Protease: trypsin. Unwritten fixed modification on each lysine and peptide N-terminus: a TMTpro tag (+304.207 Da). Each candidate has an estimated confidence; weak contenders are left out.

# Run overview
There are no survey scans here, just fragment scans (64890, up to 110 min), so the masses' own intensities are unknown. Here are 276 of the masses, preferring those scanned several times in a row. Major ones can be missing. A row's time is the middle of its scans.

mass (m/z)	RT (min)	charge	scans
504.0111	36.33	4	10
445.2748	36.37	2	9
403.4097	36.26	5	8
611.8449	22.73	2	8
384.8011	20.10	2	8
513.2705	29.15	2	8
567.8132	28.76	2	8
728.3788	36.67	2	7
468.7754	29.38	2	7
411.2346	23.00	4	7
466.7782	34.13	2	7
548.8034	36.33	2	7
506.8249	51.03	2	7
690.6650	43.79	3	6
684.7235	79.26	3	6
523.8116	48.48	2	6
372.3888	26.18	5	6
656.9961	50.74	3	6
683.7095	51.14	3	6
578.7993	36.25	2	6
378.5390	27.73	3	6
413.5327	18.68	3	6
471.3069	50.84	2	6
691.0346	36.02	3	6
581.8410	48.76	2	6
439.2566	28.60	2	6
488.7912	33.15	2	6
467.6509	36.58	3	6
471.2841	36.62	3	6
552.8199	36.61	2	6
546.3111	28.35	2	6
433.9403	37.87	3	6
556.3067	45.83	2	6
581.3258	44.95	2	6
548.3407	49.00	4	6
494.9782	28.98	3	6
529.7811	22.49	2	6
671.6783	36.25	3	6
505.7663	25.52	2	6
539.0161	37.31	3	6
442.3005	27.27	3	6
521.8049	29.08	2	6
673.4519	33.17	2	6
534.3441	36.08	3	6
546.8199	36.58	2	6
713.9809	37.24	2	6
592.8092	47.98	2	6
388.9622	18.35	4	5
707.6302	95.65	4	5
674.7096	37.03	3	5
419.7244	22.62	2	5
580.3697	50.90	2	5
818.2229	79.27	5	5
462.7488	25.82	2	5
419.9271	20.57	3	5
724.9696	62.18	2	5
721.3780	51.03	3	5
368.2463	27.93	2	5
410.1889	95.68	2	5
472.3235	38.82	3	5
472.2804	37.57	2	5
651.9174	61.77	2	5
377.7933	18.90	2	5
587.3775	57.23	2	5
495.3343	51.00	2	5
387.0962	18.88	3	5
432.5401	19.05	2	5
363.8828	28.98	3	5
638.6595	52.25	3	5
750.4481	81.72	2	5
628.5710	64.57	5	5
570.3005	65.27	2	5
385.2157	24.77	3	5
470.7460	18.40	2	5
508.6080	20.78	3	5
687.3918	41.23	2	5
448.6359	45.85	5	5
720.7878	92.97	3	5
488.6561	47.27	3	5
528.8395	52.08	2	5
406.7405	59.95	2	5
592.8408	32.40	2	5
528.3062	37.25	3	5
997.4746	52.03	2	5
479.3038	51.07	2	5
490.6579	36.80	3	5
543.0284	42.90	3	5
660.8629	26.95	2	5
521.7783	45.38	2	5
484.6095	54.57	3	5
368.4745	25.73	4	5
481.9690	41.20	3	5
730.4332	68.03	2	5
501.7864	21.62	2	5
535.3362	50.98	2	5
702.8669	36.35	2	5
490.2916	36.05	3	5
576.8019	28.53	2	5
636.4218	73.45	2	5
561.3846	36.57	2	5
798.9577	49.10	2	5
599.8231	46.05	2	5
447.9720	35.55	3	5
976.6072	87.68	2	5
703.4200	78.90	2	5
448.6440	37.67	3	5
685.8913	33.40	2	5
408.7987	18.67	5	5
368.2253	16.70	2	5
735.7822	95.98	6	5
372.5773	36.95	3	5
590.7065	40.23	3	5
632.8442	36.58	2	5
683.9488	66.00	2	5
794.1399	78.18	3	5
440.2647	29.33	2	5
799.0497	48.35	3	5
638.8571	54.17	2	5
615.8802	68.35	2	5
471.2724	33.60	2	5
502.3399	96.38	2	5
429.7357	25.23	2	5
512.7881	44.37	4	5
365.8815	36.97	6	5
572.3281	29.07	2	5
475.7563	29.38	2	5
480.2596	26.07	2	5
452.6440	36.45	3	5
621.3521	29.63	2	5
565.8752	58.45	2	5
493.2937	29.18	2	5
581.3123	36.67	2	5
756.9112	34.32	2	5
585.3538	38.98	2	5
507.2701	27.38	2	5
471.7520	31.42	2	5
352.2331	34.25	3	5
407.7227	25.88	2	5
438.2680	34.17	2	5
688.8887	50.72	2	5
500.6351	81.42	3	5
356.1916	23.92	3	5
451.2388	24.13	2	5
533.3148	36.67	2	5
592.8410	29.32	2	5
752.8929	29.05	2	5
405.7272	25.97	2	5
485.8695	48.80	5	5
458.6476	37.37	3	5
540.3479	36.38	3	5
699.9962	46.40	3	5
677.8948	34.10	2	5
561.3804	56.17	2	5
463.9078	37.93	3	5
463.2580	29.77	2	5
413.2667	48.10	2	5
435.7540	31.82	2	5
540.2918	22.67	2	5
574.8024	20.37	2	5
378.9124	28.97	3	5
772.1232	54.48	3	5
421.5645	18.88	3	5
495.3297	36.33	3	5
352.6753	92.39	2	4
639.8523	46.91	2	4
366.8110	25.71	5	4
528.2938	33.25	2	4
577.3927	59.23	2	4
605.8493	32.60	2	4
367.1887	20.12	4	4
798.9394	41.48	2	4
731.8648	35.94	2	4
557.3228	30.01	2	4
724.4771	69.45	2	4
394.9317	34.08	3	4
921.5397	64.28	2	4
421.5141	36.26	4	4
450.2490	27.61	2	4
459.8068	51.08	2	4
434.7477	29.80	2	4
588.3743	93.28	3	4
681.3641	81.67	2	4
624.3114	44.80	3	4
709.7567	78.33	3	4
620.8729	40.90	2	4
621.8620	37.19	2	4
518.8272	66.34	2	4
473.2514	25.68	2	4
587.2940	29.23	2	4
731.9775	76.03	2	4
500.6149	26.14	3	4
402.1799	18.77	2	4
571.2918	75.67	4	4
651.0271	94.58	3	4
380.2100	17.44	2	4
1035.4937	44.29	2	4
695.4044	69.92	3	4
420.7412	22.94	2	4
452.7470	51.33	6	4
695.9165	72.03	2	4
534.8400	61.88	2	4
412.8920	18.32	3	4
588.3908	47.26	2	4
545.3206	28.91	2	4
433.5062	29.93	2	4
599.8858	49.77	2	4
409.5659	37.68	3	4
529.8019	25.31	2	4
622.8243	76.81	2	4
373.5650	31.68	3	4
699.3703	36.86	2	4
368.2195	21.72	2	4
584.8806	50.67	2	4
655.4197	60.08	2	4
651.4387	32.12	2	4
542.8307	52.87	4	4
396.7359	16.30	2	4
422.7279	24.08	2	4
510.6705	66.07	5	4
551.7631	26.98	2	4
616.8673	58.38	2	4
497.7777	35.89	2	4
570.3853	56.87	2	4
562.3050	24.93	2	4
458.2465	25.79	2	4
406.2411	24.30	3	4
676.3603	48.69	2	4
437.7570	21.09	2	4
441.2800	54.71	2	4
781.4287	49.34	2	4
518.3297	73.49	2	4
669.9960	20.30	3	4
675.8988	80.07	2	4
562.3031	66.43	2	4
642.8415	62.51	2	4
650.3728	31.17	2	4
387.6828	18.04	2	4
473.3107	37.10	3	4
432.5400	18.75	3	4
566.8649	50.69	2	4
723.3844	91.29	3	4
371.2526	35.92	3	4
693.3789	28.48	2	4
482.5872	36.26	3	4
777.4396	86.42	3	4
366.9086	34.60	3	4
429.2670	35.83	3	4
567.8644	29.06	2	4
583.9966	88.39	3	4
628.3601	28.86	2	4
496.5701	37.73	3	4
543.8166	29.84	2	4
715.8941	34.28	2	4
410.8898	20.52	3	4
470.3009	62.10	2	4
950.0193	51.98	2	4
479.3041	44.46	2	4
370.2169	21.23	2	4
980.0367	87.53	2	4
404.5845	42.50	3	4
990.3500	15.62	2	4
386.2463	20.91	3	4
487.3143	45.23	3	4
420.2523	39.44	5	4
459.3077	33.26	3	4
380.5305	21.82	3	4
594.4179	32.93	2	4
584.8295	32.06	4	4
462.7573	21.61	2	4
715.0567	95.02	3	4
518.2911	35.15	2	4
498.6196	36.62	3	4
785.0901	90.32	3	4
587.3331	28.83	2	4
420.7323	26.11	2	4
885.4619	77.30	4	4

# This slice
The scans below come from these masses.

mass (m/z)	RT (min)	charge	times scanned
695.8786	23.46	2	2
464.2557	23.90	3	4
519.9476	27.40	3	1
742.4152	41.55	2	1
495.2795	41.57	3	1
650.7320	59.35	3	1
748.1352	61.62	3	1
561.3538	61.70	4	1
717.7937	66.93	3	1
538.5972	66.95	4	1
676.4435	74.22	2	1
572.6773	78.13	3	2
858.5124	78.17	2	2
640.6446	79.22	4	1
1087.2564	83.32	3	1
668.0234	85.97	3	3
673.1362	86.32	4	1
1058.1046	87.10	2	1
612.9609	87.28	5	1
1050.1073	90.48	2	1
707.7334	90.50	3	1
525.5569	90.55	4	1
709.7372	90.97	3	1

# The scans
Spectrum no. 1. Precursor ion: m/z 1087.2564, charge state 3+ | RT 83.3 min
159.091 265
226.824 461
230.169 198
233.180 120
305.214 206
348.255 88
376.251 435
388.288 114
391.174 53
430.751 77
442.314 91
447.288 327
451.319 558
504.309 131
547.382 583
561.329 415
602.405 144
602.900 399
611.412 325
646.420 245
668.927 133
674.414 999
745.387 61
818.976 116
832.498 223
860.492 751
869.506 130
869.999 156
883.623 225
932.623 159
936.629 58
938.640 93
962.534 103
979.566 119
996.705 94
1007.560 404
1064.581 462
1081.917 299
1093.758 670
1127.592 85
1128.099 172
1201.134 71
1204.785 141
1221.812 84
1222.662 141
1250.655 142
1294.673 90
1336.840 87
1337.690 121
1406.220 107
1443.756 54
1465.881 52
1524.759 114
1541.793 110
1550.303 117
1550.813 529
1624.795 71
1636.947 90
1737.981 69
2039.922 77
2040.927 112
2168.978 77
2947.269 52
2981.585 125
Peak annotations: -
Match: unassigned

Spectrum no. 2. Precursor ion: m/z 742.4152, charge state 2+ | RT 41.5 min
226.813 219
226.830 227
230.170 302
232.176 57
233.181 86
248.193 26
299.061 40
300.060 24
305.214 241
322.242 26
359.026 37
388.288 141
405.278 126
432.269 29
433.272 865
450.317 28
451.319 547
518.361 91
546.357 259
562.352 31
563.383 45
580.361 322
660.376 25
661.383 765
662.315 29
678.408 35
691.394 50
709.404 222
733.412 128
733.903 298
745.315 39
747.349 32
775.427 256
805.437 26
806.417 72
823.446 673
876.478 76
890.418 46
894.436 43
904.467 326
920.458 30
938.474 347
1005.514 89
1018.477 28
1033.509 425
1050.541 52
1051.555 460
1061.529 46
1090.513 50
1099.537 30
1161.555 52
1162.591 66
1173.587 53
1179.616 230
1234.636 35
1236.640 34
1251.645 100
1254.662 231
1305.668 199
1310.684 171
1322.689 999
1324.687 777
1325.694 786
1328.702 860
Peak annotations: y1 +K (451.32) | y2 +E (580.36) | y3 +E (709.40) | y4 +N (823.45) | y5 +D (938.47) | y6 +L (1051.56) | b1 +Q (433.27) | b2 +L (546.36) | b3 +D (661.38) | b4 +N (775.43) | b5 +E (904.47) | b6 +E (1033.51) | y2-H2O (562.35) | y3-H2O (691.39) | y4-H2O (805.44) | y4-NH3 (806.42) | y5-H2O (920.46) | a1 (405.28) | a2 (518.36) | a5 (876.48) | a6 (1005.51) | precursor-H2O++ (733.41) | precursor-NH3++ (733.90) | tag ion (305.21)
Match: QLDNEEK
ID confidence: confident

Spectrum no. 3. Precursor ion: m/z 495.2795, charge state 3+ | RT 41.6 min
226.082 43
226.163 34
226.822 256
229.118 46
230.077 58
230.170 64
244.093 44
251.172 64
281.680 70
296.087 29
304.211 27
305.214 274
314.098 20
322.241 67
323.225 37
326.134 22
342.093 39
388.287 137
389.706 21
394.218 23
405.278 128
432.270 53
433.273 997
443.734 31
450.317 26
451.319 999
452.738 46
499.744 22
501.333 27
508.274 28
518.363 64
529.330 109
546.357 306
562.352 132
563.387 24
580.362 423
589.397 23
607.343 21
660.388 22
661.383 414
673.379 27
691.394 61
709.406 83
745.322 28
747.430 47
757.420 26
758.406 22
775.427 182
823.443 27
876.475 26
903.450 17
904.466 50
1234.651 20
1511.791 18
The same neutral mass as scan 2, at another charge and at about the same time. The peaks in common include that scan's b2, b3, b4, b5, y1, y2, y3 and y4.
Peak annotations: y1 +K (451.32) | y1++ (226.16) | y2 +E (580.36) | y3 +E (709.41) | y4 +N (823.44) | b1 +Q (433.27) | b2 +L (546.36) | b3 +D (661.38) | b4 +N (775.43) | b5 +E (904.47) | y2-H2O (562.35) | y2-H2O++ (281.68) | y3-H2O (691.39) | b2-NH3 (529.33) | b4-H2O (757.42) | b4-NH3 (758.41) | a1 (405.28) | a2 (518.36) | a4 (747.43) | a5 (876.48) | int(NE-H2O) (226.08) | int(LD) (229.12) | int(DN) (230.08) | int(NE) (244.09) | tag ion (305.21)
Match: QLDNEEK
ID confidence: confident

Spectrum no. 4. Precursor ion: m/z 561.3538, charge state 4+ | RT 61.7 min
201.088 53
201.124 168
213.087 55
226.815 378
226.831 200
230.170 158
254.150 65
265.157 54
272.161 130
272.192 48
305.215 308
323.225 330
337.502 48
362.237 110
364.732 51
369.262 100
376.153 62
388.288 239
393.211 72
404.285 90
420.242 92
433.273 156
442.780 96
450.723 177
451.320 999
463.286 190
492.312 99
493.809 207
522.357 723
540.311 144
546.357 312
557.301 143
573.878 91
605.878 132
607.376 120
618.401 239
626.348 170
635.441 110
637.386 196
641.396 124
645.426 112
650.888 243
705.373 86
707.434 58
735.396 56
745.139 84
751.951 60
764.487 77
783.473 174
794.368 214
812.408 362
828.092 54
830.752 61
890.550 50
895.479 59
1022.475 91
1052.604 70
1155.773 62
Peak annotations: y1 +K (451.32) | y2 +A (522.36) | y3 +D (637.39) | b1 +G (362.24) | b2 +A (433.27) | b3 +I (546.36) | b4 +V (645.43) | b7++ +TGK (618.40) | int(VTA-H2O) (254.15) | int(VTA) (272.16) | tag ion (305.22)
Match: GAIVTGKVTAVDAK
ID confidence: confident

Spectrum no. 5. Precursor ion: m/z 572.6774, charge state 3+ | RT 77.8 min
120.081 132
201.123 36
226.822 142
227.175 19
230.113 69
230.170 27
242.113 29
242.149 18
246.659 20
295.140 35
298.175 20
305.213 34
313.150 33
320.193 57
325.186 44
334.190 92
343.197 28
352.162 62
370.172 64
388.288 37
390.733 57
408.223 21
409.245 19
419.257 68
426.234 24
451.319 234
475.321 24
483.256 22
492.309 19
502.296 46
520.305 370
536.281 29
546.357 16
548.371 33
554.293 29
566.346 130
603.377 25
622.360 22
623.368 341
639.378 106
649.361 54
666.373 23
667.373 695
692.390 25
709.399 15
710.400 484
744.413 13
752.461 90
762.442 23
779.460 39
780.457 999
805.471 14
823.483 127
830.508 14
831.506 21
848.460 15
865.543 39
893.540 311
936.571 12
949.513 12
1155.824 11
Peak annotations: y1 +K (451.32) | y2 +D (566.35) | y3 +G (623.37) | y4 +S (710.40) | y5 +I (823.48) | y6 +I (936.57) | b1 +N (419.26) | b2 +T (520.31) | b3 +F (667.37) | b4 +L (780.46) | b5 +I (893.54) | y4-H2O (692.39) | y5-H2O (805.47) | b2-H2O (502.30) | b3-H2O (649.36) | b4-H2O (762.44) | a2 (492.31) | a3 (639.38) | a4 (752.46) | a5 (865.54) | int(IS) (201.12) | int(LI) (227.18) | imm. F (120.08) | tag ion (305.21)
Match: NTFLIISGDK
ID confidence: confident

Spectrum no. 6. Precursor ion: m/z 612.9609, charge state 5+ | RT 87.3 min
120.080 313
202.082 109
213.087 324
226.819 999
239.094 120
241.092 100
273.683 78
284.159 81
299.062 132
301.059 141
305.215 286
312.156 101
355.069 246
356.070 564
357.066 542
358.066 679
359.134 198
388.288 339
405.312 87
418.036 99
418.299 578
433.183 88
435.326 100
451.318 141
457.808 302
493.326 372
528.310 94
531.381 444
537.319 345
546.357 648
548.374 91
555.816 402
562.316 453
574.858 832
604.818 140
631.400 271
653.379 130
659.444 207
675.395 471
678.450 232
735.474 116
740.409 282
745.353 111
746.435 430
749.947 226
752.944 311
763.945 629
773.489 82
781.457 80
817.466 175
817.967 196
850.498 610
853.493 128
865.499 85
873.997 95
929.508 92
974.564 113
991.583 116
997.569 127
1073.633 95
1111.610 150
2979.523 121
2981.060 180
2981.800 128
Peak annotations: y1 +K (451.32) | y2 +P (548.37) | y5++ +PIR (457.81) | y6++ +A (493.33) | y7++ +Y (574.86) | y8++ +L (631.40) | y10++ +NE (752.94) | y11++ +E (817.47) | y12++ +I (874.00) | b1 +L (418.30) | b2 +Q (546.36) | b3 +I (659.44) | b4 +N (773.49) | b6 +SN (974.56) | b7 +V (1073.63) | y12-NH3++ (865.50) | y13-NH3++ (929.51) | tag ion (305.22) | y11++ M+1 (817.97)
Match: LQINSNVLQIENELYAPIRPK
ID confidence: confident

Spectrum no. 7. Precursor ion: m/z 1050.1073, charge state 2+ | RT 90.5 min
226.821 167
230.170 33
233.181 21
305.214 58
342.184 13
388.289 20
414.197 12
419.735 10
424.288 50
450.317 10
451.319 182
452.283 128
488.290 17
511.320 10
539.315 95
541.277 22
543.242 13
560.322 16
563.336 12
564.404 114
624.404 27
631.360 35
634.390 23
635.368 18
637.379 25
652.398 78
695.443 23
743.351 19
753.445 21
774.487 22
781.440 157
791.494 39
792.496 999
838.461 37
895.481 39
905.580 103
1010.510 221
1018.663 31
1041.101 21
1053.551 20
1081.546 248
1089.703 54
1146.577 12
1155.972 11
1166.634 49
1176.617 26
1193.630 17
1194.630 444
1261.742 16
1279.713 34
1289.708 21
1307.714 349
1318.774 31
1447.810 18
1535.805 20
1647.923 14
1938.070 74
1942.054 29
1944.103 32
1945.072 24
Peak annotations: y1 +K (451.32) | y2 +L (564.40) | y3 +M (695.44) | y4 +P (792.50) | y5 +I (905.58) | y6 +L (1018.66) | y7 +A (1089.70) | y9 +GD (1261.74) | y10 +G (1318.77) | y11 +E (1447.81) | y13 +SL (1647.92) | b1 +F (452.28) | b2 +S (539.32) | b3 +L (652.40) | b4 +E (781.44) | b5 +G (838.46) | b6 +G (895.48) | b7 +D (1010.51) | b8 +A (1081.55) | b9 +L (1194.63) | b10 +I (1307.71) | b12 +PM (1535.81) | y4-H2O (774.49) | b3-H2O (634.39) | b9-H2O (1176.62) | b10-H2O (1289.71) | a1 (424.29) | a2 (511.32) | a3 (624.40) | a4 (753.45) | a8 (1053.55) | a9 (1166.63) | a10 (1279.71) | precursor-H2O++ (1041.10) | int(IPM) (342.18) | tag ion (305.21)
Match: FSLEGGDALIPMLK
ID confidence: confident

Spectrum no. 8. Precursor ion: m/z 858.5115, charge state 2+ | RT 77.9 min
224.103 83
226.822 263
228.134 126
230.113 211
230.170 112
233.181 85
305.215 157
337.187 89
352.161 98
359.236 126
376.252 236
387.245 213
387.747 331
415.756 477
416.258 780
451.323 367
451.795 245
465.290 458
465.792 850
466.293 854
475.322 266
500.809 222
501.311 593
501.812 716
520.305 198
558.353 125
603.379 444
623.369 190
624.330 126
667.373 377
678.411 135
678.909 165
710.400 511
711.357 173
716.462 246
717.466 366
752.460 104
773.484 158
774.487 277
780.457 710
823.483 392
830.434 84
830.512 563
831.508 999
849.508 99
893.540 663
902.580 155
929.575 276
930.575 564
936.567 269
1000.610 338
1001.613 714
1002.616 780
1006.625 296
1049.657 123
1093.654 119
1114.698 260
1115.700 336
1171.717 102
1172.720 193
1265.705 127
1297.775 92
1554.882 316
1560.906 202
The same neutral mass as scan 5, at another charge and at about the same time. The peaks in common include that scan's b3, b4, b5, y1, y3, y4, y5 and y6.
Peak annotations: y1 +K (451.32) | y3 +GD (623.37) | y4 +S (710.40) | y5 +I (823.48) | y6 +I (936.57) | y7 +L (1049.66) | y9 +TF (1297.78) | b2 +NT (520.31) | b3 +F (667.37) | b4 +L (780.46) | b5 +I (893.54) | b6 +I (1006.63) | b7 +S (1093.65) | b9 +GD (1265.71) | a4 (752.46) | precursor-H2O++ (849.51) | tag ion (305.22)
Match: NTFLIISGDK
ID confidence: confident

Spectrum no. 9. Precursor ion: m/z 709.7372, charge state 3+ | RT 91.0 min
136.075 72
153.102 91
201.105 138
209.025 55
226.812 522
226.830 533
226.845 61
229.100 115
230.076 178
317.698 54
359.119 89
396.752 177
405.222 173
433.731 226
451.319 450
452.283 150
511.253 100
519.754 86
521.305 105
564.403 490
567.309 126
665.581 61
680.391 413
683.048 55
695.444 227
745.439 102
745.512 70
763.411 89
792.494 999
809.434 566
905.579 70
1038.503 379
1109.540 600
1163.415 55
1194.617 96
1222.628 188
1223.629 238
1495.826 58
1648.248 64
Compared with scan 7, this peptide measures about 27.99 Da heavier. The peaks in common include that scan's b1, y1, y2, y3, y4 and y5. Moved by the same mass: that scan's b2 to 567.31, b3 to 680.39, b4 to 809.43, b7 to 1038.50, b8 to 1109.54.
Peak annotations: y1 +K (451.32) | y2 +L (564.40) | y3 +M (695.44) | y4 +P (792.49) | y4++ (396.75) | y5 +I (905.58) | b1 +F (452.28) | b2 +S(fo) (567.31) | b3 +L (680.39) | b4 +E (809.43) | b7 +GGD (1038.50) | b8 +A (1109.54) | b9 +L (1222.63) | int(PM-CO) (201.11) | int(PM) (229.10) | int(GGD) (230.08) | int(EGGD) (359.12) | b9 M+1 (1223.63)
Match: FS(fo)LEGGDALIPMLK
ID confidence: probable

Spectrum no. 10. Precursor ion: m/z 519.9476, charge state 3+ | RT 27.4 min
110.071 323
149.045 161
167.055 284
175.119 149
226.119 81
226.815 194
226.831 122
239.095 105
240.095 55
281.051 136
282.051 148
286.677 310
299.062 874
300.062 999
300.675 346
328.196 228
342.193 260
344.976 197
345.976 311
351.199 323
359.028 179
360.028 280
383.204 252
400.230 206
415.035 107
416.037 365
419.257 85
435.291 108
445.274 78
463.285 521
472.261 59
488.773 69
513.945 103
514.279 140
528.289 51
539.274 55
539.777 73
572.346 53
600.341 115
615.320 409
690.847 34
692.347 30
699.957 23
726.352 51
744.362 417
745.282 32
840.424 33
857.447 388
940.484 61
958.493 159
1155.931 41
Peak annotations: y1 +R (175.12) | y3 +PQ (400.23) | y4 +Q (528.29) | y5 +S (615.32) | y6 +E (744.36) | y7 +L (857.45) | y8 +T (958.49) | b2 +GT (463.29) | b3 +H (600.34) | b3++ (300.68) | b4++ +T (351.20) | b6++ +LE (472.26) | y3-NH3 (383.20) | y6-H2O (726.35) | y7-NH3 (840.42) | y8-H2O (940.48) | y9-H2O++ (539.27) | b2-H2O (445.27) | b4-H2O++ (342.19) | a2 (435.29) | a3 (572.35) | precursor-H2O+++ (513.95) | int(QP) (226.12) | imm. H (110.07) | precursor-H2O+++ M+1 (514.28) | y9-H2O++ M+1 (539.78)
Match: GTHTLESQPQR
ID confidence: confident

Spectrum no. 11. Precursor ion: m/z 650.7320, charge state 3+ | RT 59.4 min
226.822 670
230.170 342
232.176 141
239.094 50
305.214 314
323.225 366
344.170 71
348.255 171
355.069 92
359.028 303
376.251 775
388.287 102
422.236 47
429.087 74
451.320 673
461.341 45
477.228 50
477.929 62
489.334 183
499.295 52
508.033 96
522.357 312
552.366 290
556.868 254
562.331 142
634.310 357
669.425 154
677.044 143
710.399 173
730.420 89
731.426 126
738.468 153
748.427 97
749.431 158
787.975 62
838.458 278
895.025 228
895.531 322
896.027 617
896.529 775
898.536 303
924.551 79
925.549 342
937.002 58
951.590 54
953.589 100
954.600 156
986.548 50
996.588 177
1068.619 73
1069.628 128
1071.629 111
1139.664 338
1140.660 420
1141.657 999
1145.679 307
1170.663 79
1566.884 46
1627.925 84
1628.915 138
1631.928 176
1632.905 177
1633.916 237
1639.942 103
Peak annotations: y1 +K (451.32) | y2 +A (522.36) | y5++ +GKT (556.87) | y8++ +SFD (731.43) | y9++ +I (787.98) | b1 +A (376.25) | b2 +I (489.33) | b5 +SFD (838.46) | a1 (348.26) | a2 (461.34) | tag ion (305.21)
Match: AISFDGKTAK
ID confidence: likely

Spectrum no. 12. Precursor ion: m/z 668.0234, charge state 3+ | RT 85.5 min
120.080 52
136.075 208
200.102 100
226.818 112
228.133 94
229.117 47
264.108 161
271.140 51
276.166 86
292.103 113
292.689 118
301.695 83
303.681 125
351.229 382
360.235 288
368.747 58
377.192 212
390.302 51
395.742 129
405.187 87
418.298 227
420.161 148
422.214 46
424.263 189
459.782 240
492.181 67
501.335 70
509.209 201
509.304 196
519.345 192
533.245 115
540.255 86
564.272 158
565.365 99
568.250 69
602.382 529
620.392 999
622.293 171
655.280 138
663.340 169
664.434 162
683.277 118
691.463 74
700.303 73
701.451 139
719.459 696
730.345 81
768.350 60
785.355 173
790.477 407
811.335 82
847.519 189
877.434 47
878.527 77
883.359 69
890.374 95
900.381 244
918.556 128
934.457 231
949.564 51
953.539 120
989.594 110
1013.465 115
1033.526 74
Peak annotations: y6 (564.27) | y7 +V (663.34) | y9 +DV (877.43) | y10 +G (934.46) | y11 +V (1033.53) | imm. Y (136.08)
Match: GYPLAYVGDVVGTGSSR
ID confidence: probable

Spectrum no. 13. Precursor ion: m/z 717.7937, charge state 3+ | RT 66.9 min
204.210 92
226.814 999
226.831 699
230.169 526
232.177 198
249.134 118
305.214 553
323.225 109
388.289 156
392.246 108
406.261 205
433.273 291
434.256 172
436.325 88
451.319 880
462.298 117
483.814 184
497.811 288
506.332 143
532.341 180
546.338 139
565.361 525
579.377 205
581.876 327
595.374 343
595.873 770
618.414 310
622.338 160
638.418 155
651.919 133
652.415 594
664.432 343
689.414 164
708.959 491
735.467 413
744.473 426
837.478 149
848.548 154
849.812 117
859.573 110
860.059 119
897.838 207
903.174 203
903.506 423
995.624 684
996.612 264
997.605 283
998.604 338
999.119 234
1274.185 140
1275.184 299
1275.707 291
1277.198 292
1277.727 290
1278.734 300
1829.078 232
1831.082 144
Peak annotations: y1 +K (451.32) | y2 +N (565.36) | y3 +V (664.43) | y4 +A (735.47) | y5 +L (848.55) | y8++ +PVI (579.38) | b1 +E (434.26) | b3++ +GK (462.30) | b4++ +A (497.81) | b5++ +P (546.34) | b6++ +V (595.87) | b7++ +I (652.42) | b8++ +L (708.96) | b9++ +A (744.47) | a1 (406.26) | tag ion (305.21)
Match: EGKAPVILAVNK
ID confidence: confident

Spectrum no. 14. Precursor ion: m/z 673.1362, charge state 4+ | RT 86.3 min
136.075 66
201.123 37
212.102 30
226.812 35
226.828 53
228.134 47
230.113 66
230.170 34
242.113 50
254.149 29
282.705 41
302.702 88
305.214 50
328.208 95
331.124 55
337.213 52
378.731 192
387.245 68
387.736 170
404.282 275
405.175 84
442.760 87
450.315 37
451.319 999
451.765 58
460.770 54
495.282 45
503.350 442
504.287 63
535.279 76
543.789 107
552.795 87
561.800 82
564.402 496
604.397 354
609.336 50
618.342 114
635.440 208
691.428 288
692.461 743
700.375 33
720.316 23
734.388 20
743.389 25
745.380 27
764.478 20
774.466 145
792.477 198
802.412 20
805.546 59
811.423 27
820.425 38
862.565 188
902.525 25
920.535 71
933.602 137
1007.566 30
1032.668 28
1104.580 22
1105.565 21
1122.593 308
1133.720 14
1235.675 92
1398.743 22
Peak annotations: y1 +K (451.32) | y2 +L (564.40) | y2++ (282.71) | y3 +A (635.44) | y4 +G (692.46) | y5 +I (805.55) | y6 +G (862.57) | y7 +A (933.60) | y8 +V (1032.67) | y9 +T (1133.72) | b1 +V (404.28) | b2 +V (503.35) | b3 +T (604.40) | b4 +S (691.43) | b5 +T (792.48) | b6 +Q (920.54) | b7 +S (1007.57) | b8 +D (1122.59) | b9 +I (1235.68) | b10 +Y (1398.74) | b5-H2O (774.47) | b6-H2O (902.53) | b8-H2O (1104.58) | b8-NH3 (1105.57) | a5 (764.48) | int(VT) (201.12) | int(TQ-H2O) (212.10) | int(VAG) (228.13) | int(TQ) (230.11) | int(QSD) (331.12) | imm. Y (136.08) | tag ion (305.21)
Match: VVTSTQSDIYSATVAGIGALK
ID confidence: possible
Other candidates: VVTSTQSDLYSATVAGIGALK, possible
Mass alone cannot separate the I and L versions.

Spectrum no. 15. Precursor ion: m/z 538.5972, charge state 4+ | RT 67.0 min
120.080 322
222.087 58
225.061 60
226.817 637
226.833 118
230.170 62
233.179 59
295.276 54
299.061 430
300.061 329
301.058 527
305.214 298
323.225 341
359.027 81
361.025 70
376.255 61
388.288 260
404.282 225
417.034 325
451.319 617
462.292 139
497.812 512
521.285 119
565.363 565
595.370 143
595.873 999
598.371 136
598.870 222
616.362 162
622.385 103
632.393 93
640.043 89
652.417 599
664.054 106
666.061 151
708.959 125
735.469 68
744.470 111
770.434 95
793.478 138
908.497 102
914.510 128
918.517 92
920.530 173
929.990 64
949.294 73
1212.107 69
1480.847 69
The same neutral mass as scan 13, in a different charge state and at about the same time. Recurring here: scan 13's b4++, b6++, b7++, b8++, b9++, y1, y2 and y4.
Peak annotations: y1 +K (451.32) | y2 +N (565.36) | y4 +AV (735.47) | b3++ +EGK (462.29) | b4++ +A (497.81) | b6++ +PV (595.87) | b7++ +I (652.42) | b8++ +L (708.96) | b9++ +A (744.47) | tag ion (305.21)
Match: EGKAPVILAVNK
ID confidence: confident

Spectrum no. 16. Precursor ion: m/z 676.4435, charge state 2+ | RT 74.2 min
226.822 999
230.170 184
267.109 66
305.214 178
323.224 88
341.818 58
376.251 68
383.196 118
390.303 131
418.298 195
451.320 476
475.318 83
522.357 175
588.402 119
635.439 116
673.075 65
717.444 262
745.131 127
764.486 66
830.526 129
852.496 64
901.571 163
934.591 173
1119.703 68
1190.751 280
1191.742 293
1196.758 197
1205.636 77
Peak annotations: y1 +K (451.32) | y2 +A (522.36) | y3 +L (635.44) | y4 +E (764.49) | y6 +GL (934.59) | b1 +L (418.30) | b2 +G (475.32) | b3 +L (588.40) | b4 +E (717.44) | b5 +L (830.53) | b6 +A (901.57) | a1 (390.30) | tag ion (305.21)
Match: LGLELAK
ID confidence: confident

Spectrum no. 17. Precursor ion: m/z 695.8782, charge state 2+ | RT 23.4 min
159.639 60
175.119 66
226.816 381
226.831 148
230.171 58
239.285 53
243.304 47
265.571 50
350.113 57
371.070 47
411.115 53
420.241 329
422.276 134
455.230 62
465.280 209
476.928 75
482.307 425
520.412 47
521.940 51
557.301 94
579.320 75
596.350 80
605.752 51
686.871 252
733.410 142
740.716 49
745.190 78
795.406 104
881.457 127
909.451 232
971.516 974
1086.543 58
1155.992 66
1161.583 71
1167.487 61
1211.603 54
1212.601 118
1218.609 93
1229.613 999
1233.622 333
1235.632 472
Peak annotations: y1 +R (175.12) | y4 +PPI (482.31) | y5 +N (596.35) | y6 +H (733.41) | y8 +HT (971.52) | b1 +D (420.24) | b2 +H (557.30) | b4 +TH (795.41) | b5 +N (909.45) | b5++ (455.23) | y4-NH3 (465.28) | y5-NH3 (579.32) | a5 (881.46) | precursor-H2O++ (686.87)
Match: DHTHNPPIR
ID confidence: confident

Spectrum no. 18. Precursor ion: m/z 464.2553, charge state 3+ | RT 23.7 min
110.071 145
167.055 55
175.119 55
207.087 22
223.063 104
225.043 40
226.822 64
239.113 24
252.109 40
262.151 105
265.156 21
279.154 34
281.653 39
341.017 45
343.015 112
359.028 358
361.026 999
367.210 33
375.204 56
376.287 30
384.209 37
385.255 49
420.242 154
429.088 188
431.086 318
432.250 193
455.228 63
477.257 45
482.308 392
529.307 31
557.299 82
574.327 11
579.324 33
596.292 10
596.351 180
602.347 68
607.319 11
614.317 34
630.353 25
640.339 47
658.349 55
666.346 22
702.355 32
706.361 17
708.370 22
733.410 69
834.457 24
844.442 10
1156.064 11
The same neutral mass as scan 17, in a different charge state and at about the same time. Recurring here: that scan's b1, b2, b5++, y1, y4, y5 and y6.
Peak annotations: y1 +R (175.12) | y3 +PI (385.26) | y4 +P (482.31) | y5 +N (596.35) | y6 +H (733.41) | y6++ (367.21) | y7 +T (834.46) | b1 +D (420.24) | b2 +H (557.30) | b2++ (279.15) | b3 +T (658.35) | b5++ +HN (455.23) | y5-NH3 (579.32) | y8-H2O++ (477.26) | b3-H2O (640.34) | a2 (529.31) | a3 (630.35) | imm. H (110.07)
Match: DHTHNPPIR
ID confidence: confident

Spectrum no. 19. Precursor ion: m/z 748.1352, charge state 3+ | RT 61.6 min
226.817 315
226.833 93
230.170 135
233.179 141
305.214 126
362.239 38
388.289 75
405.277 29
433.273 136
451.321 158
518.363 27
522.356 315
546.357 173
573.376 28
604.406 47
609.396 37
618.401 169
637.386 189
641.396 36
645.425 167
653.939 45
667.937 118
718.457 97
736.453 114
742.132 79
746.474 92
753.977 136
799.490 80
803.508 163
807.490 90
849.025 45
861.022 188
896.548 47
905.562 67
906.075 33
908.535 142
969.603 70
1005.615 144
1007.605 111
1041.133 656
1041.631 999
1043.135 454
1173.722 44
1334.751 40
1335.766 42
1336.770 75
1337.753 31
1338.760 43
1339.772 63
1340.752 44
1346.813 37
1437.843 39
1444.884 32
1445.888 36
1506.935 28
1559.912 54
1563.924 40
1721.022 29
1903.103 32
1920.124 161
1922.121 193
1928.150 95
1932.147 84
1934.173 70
Same neutral mass as scan 4, at another charge and at about the same time. Shared peaks include scan 4's b1, b2, b3, b4, b7++, y1, y2 and y3.
Peak annotations: y1 +K (451.32) | y2 +A (522.36) | y3 +D (637.39) | y4 +V (736.45) | y5 +A (807.49) | y6 +T (908.54) | y7 +V (1007.61) | y10++ +TGK (799.49) | y11++ +V (849.03) | y12++ +I (905.56) | b1 +G (362.24) | b2 +A (433.27) | b3 +I (546.36) | b4 +V (645.43) | b5 +T (746.47) | b7++ +GK (618.40) | b8++ +V (667.94) | b9++ +T (718.46) | b10 +A (1506.94) | b10++ (753.98) | b12 +VD (1721.02) | b12++ (861.02) | b13++ +A (896.55) | b7-H2O++ (609.40) | a2 (405.28) | a3 (518.36) | precursor-H2O+++ (742.13) | tag ion (305.21)
Match: GAIVTGKVTAVDAK
ID confidence: confident

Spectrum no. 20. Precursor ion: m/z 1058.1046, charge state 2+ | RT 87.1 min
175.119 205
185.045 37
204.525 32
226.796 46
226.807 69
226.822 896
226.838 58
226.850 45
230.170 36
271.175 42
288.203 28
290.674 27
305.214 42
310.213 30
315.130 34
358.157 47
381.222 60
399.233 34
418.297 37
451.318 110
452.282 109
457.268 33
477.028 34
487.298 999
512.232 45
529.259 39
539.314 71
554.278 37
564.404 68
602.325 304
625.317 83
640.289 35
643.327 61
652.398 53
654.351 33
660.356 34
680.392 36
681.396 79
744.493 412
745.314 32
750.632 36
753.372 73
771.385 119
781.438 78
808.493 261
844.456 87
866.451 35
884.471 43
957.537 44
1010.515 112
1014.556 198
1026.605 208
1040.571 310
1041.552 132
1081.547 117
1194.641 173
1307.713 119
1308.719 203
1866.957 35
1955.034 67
Compared with scan 7, this peptide measures about 15.99 Da heavier. Recurring here: that scan's b3, b4, b7, b8, b9, b10, y1 and y2. Shifted by that mass: scan 7's y4 to 808.49.
Peak annotations: y1 +K (451.32) | y2 +L (564.40) | y4 +PM(ox) (808.49) | b1 +F (452.28) | b2 +S (539.31) | b3 +L (652.40) | b4 +E (781.44) | b7 +GGD (1010.52) | b8 +A (1081.55) | b9 +L (1194.64) | b10 +I (1307.71) | y4-CH4SO (744.49) | tag ion (305.21)
Match: FSLEGGDALIPM(ox)LK
ID confidence: confident

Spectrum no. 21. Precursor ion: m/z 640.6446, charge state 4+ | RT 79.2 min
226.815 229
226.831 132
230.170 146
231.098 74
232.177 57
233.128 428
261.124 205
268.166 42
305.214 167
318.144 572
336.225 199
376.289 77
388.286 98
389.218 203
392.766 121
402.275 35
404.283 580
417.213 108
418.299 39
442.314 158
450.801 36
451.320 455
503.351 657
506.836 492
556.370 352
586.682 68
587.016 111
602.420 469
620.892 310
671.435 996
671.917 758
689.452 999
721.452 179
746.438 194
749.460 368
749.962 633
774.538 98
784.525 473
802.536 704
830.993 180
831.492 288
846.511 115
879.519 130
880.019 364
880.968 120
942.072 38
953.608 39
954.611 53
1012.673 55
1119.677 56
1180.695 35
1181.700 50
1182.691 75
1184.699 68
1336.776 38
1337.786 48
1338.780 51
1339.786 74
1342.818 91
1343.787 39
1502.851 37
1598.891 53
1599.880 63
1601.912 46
Peak annotations: y1 +K (451.32) | y2++ +K (442.31) | y3 +E (1012.67) | y3++ (506.84) | y4++ +V (556.37) | y5++ +E (620.89) | y8++ +GVT (749.46) | y9++ +Y (830.99) | y10++ +P (879.52) | y10+++ (586.68) | b1 +V (404.28) | b2 +V (503.35) | b3 +V (602.42) | b4 +S (689.45) | b5 +L (802.54) | b8 +PYG (1119.68) | b5-H2O (784.53) | a1 (376.29) | a5 (774.54) | int(TE) (231.10) | int(PY-CO) (233.13) | int(PY) (261.12) | int(PYG) (318.14) | int(PYGV) (417.21) | tag ion (305.21) | y10+++ M+1 (587.02) | y8++ M+1 (749.96) | y9++ M+1 (831.49)
Match: VVVSLPYGVTEVEKK
ID confidence: confident

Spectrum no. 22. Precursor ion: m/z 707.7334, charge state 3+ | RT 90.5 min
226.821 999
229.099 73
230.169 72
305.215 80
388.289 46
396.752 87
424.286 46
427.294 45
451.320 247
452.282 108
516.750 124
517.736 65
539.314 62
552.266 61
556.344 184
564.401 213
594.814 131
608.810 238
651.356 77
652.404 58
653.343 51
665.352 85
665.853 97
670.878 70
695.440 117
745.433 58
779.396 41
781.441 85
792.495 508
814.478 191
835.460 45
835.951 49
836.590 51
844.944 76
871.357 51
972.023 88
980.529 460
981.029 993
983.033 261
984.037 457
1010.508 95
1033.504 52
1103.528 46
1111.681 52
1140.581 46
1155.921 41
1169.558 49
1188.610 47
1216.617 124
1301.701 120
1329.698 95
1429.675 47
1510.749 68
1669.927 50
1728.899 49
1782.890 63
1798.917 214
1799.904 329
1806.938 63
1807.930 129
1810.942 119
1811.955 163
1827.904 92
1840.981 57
Peak annotations: -
Match: no confident match

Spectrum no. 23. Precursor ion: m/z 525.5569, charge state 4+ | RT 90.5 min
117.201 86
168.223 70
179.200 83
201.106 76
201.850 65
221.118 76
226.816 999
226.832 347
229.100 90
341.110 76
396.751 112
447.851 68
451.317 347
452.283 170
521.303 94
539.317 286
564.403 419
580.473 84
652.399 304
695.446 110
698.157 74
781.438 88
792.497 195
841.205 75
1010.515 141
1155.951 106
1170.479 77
The same neutral mass as scan 7, at another charge and at about the same time. The peaks in common include scan 7's b2, b3, b4, b7, y1, y2, y3 and y4.
Peak annotations: y1 +K (451.32) | y2 +L (564.40) | y3 +M (695.45) | y4 +P (792.50) | y4++ (396.75) | b1 +F (452.28) | b2 +S (539.32) | b3 +L (652.40) | b4 +E (781.44) | b7 +GGD (1010.52) | precursor-NH3++++ (521.30) | int(PM-CO) (201.11) | int(PM) (229.10)
Match: FSLEGGDALIPMLK
ID confidence: confident

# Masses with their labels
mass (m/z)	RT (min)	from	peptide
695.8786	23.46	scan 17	DHTHNPPIR
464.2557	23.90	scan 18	DHTHNPPIR
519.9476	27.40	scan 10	GTHTLESQPQR
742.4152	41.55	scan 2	QLDNEEK
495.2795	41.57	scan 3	QLDNEEK
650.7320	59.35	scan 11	AISFDGKTAK (uncertain)
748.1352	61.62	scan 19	GAIVTGKVTAVDAK
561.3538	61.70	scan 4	GAIVTGKVTAVDAK
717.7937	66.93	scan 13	EGKAPVILAVNK
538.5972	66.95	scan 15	EGKAPVILAVNK
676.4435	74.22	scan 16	LGLELAK
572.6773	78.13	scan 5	NTFLIISGDK
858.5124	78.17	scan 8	NTFLIISGDK
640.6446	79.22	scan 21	VVVSLPYGVTEVEKK
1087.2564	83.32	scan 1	unknown
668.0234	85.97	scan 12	GYPLAYVGDVVGTGSSR
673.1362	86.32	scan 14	VVTSTQSDIYSATVAGIGALK (I or L uncertain)
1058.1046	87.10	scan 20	FSLEGGDALIPM(ox)LK
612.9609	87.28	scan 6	LQINSNVLQIENELYAPIRPK
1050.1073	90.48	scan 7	FSLEGGDALIPMLK
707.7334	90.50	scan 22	unknown
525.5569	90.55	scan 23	FSLEGGDALIPMLK
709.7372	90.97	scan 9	FS(fo)LEGGDALIPMLK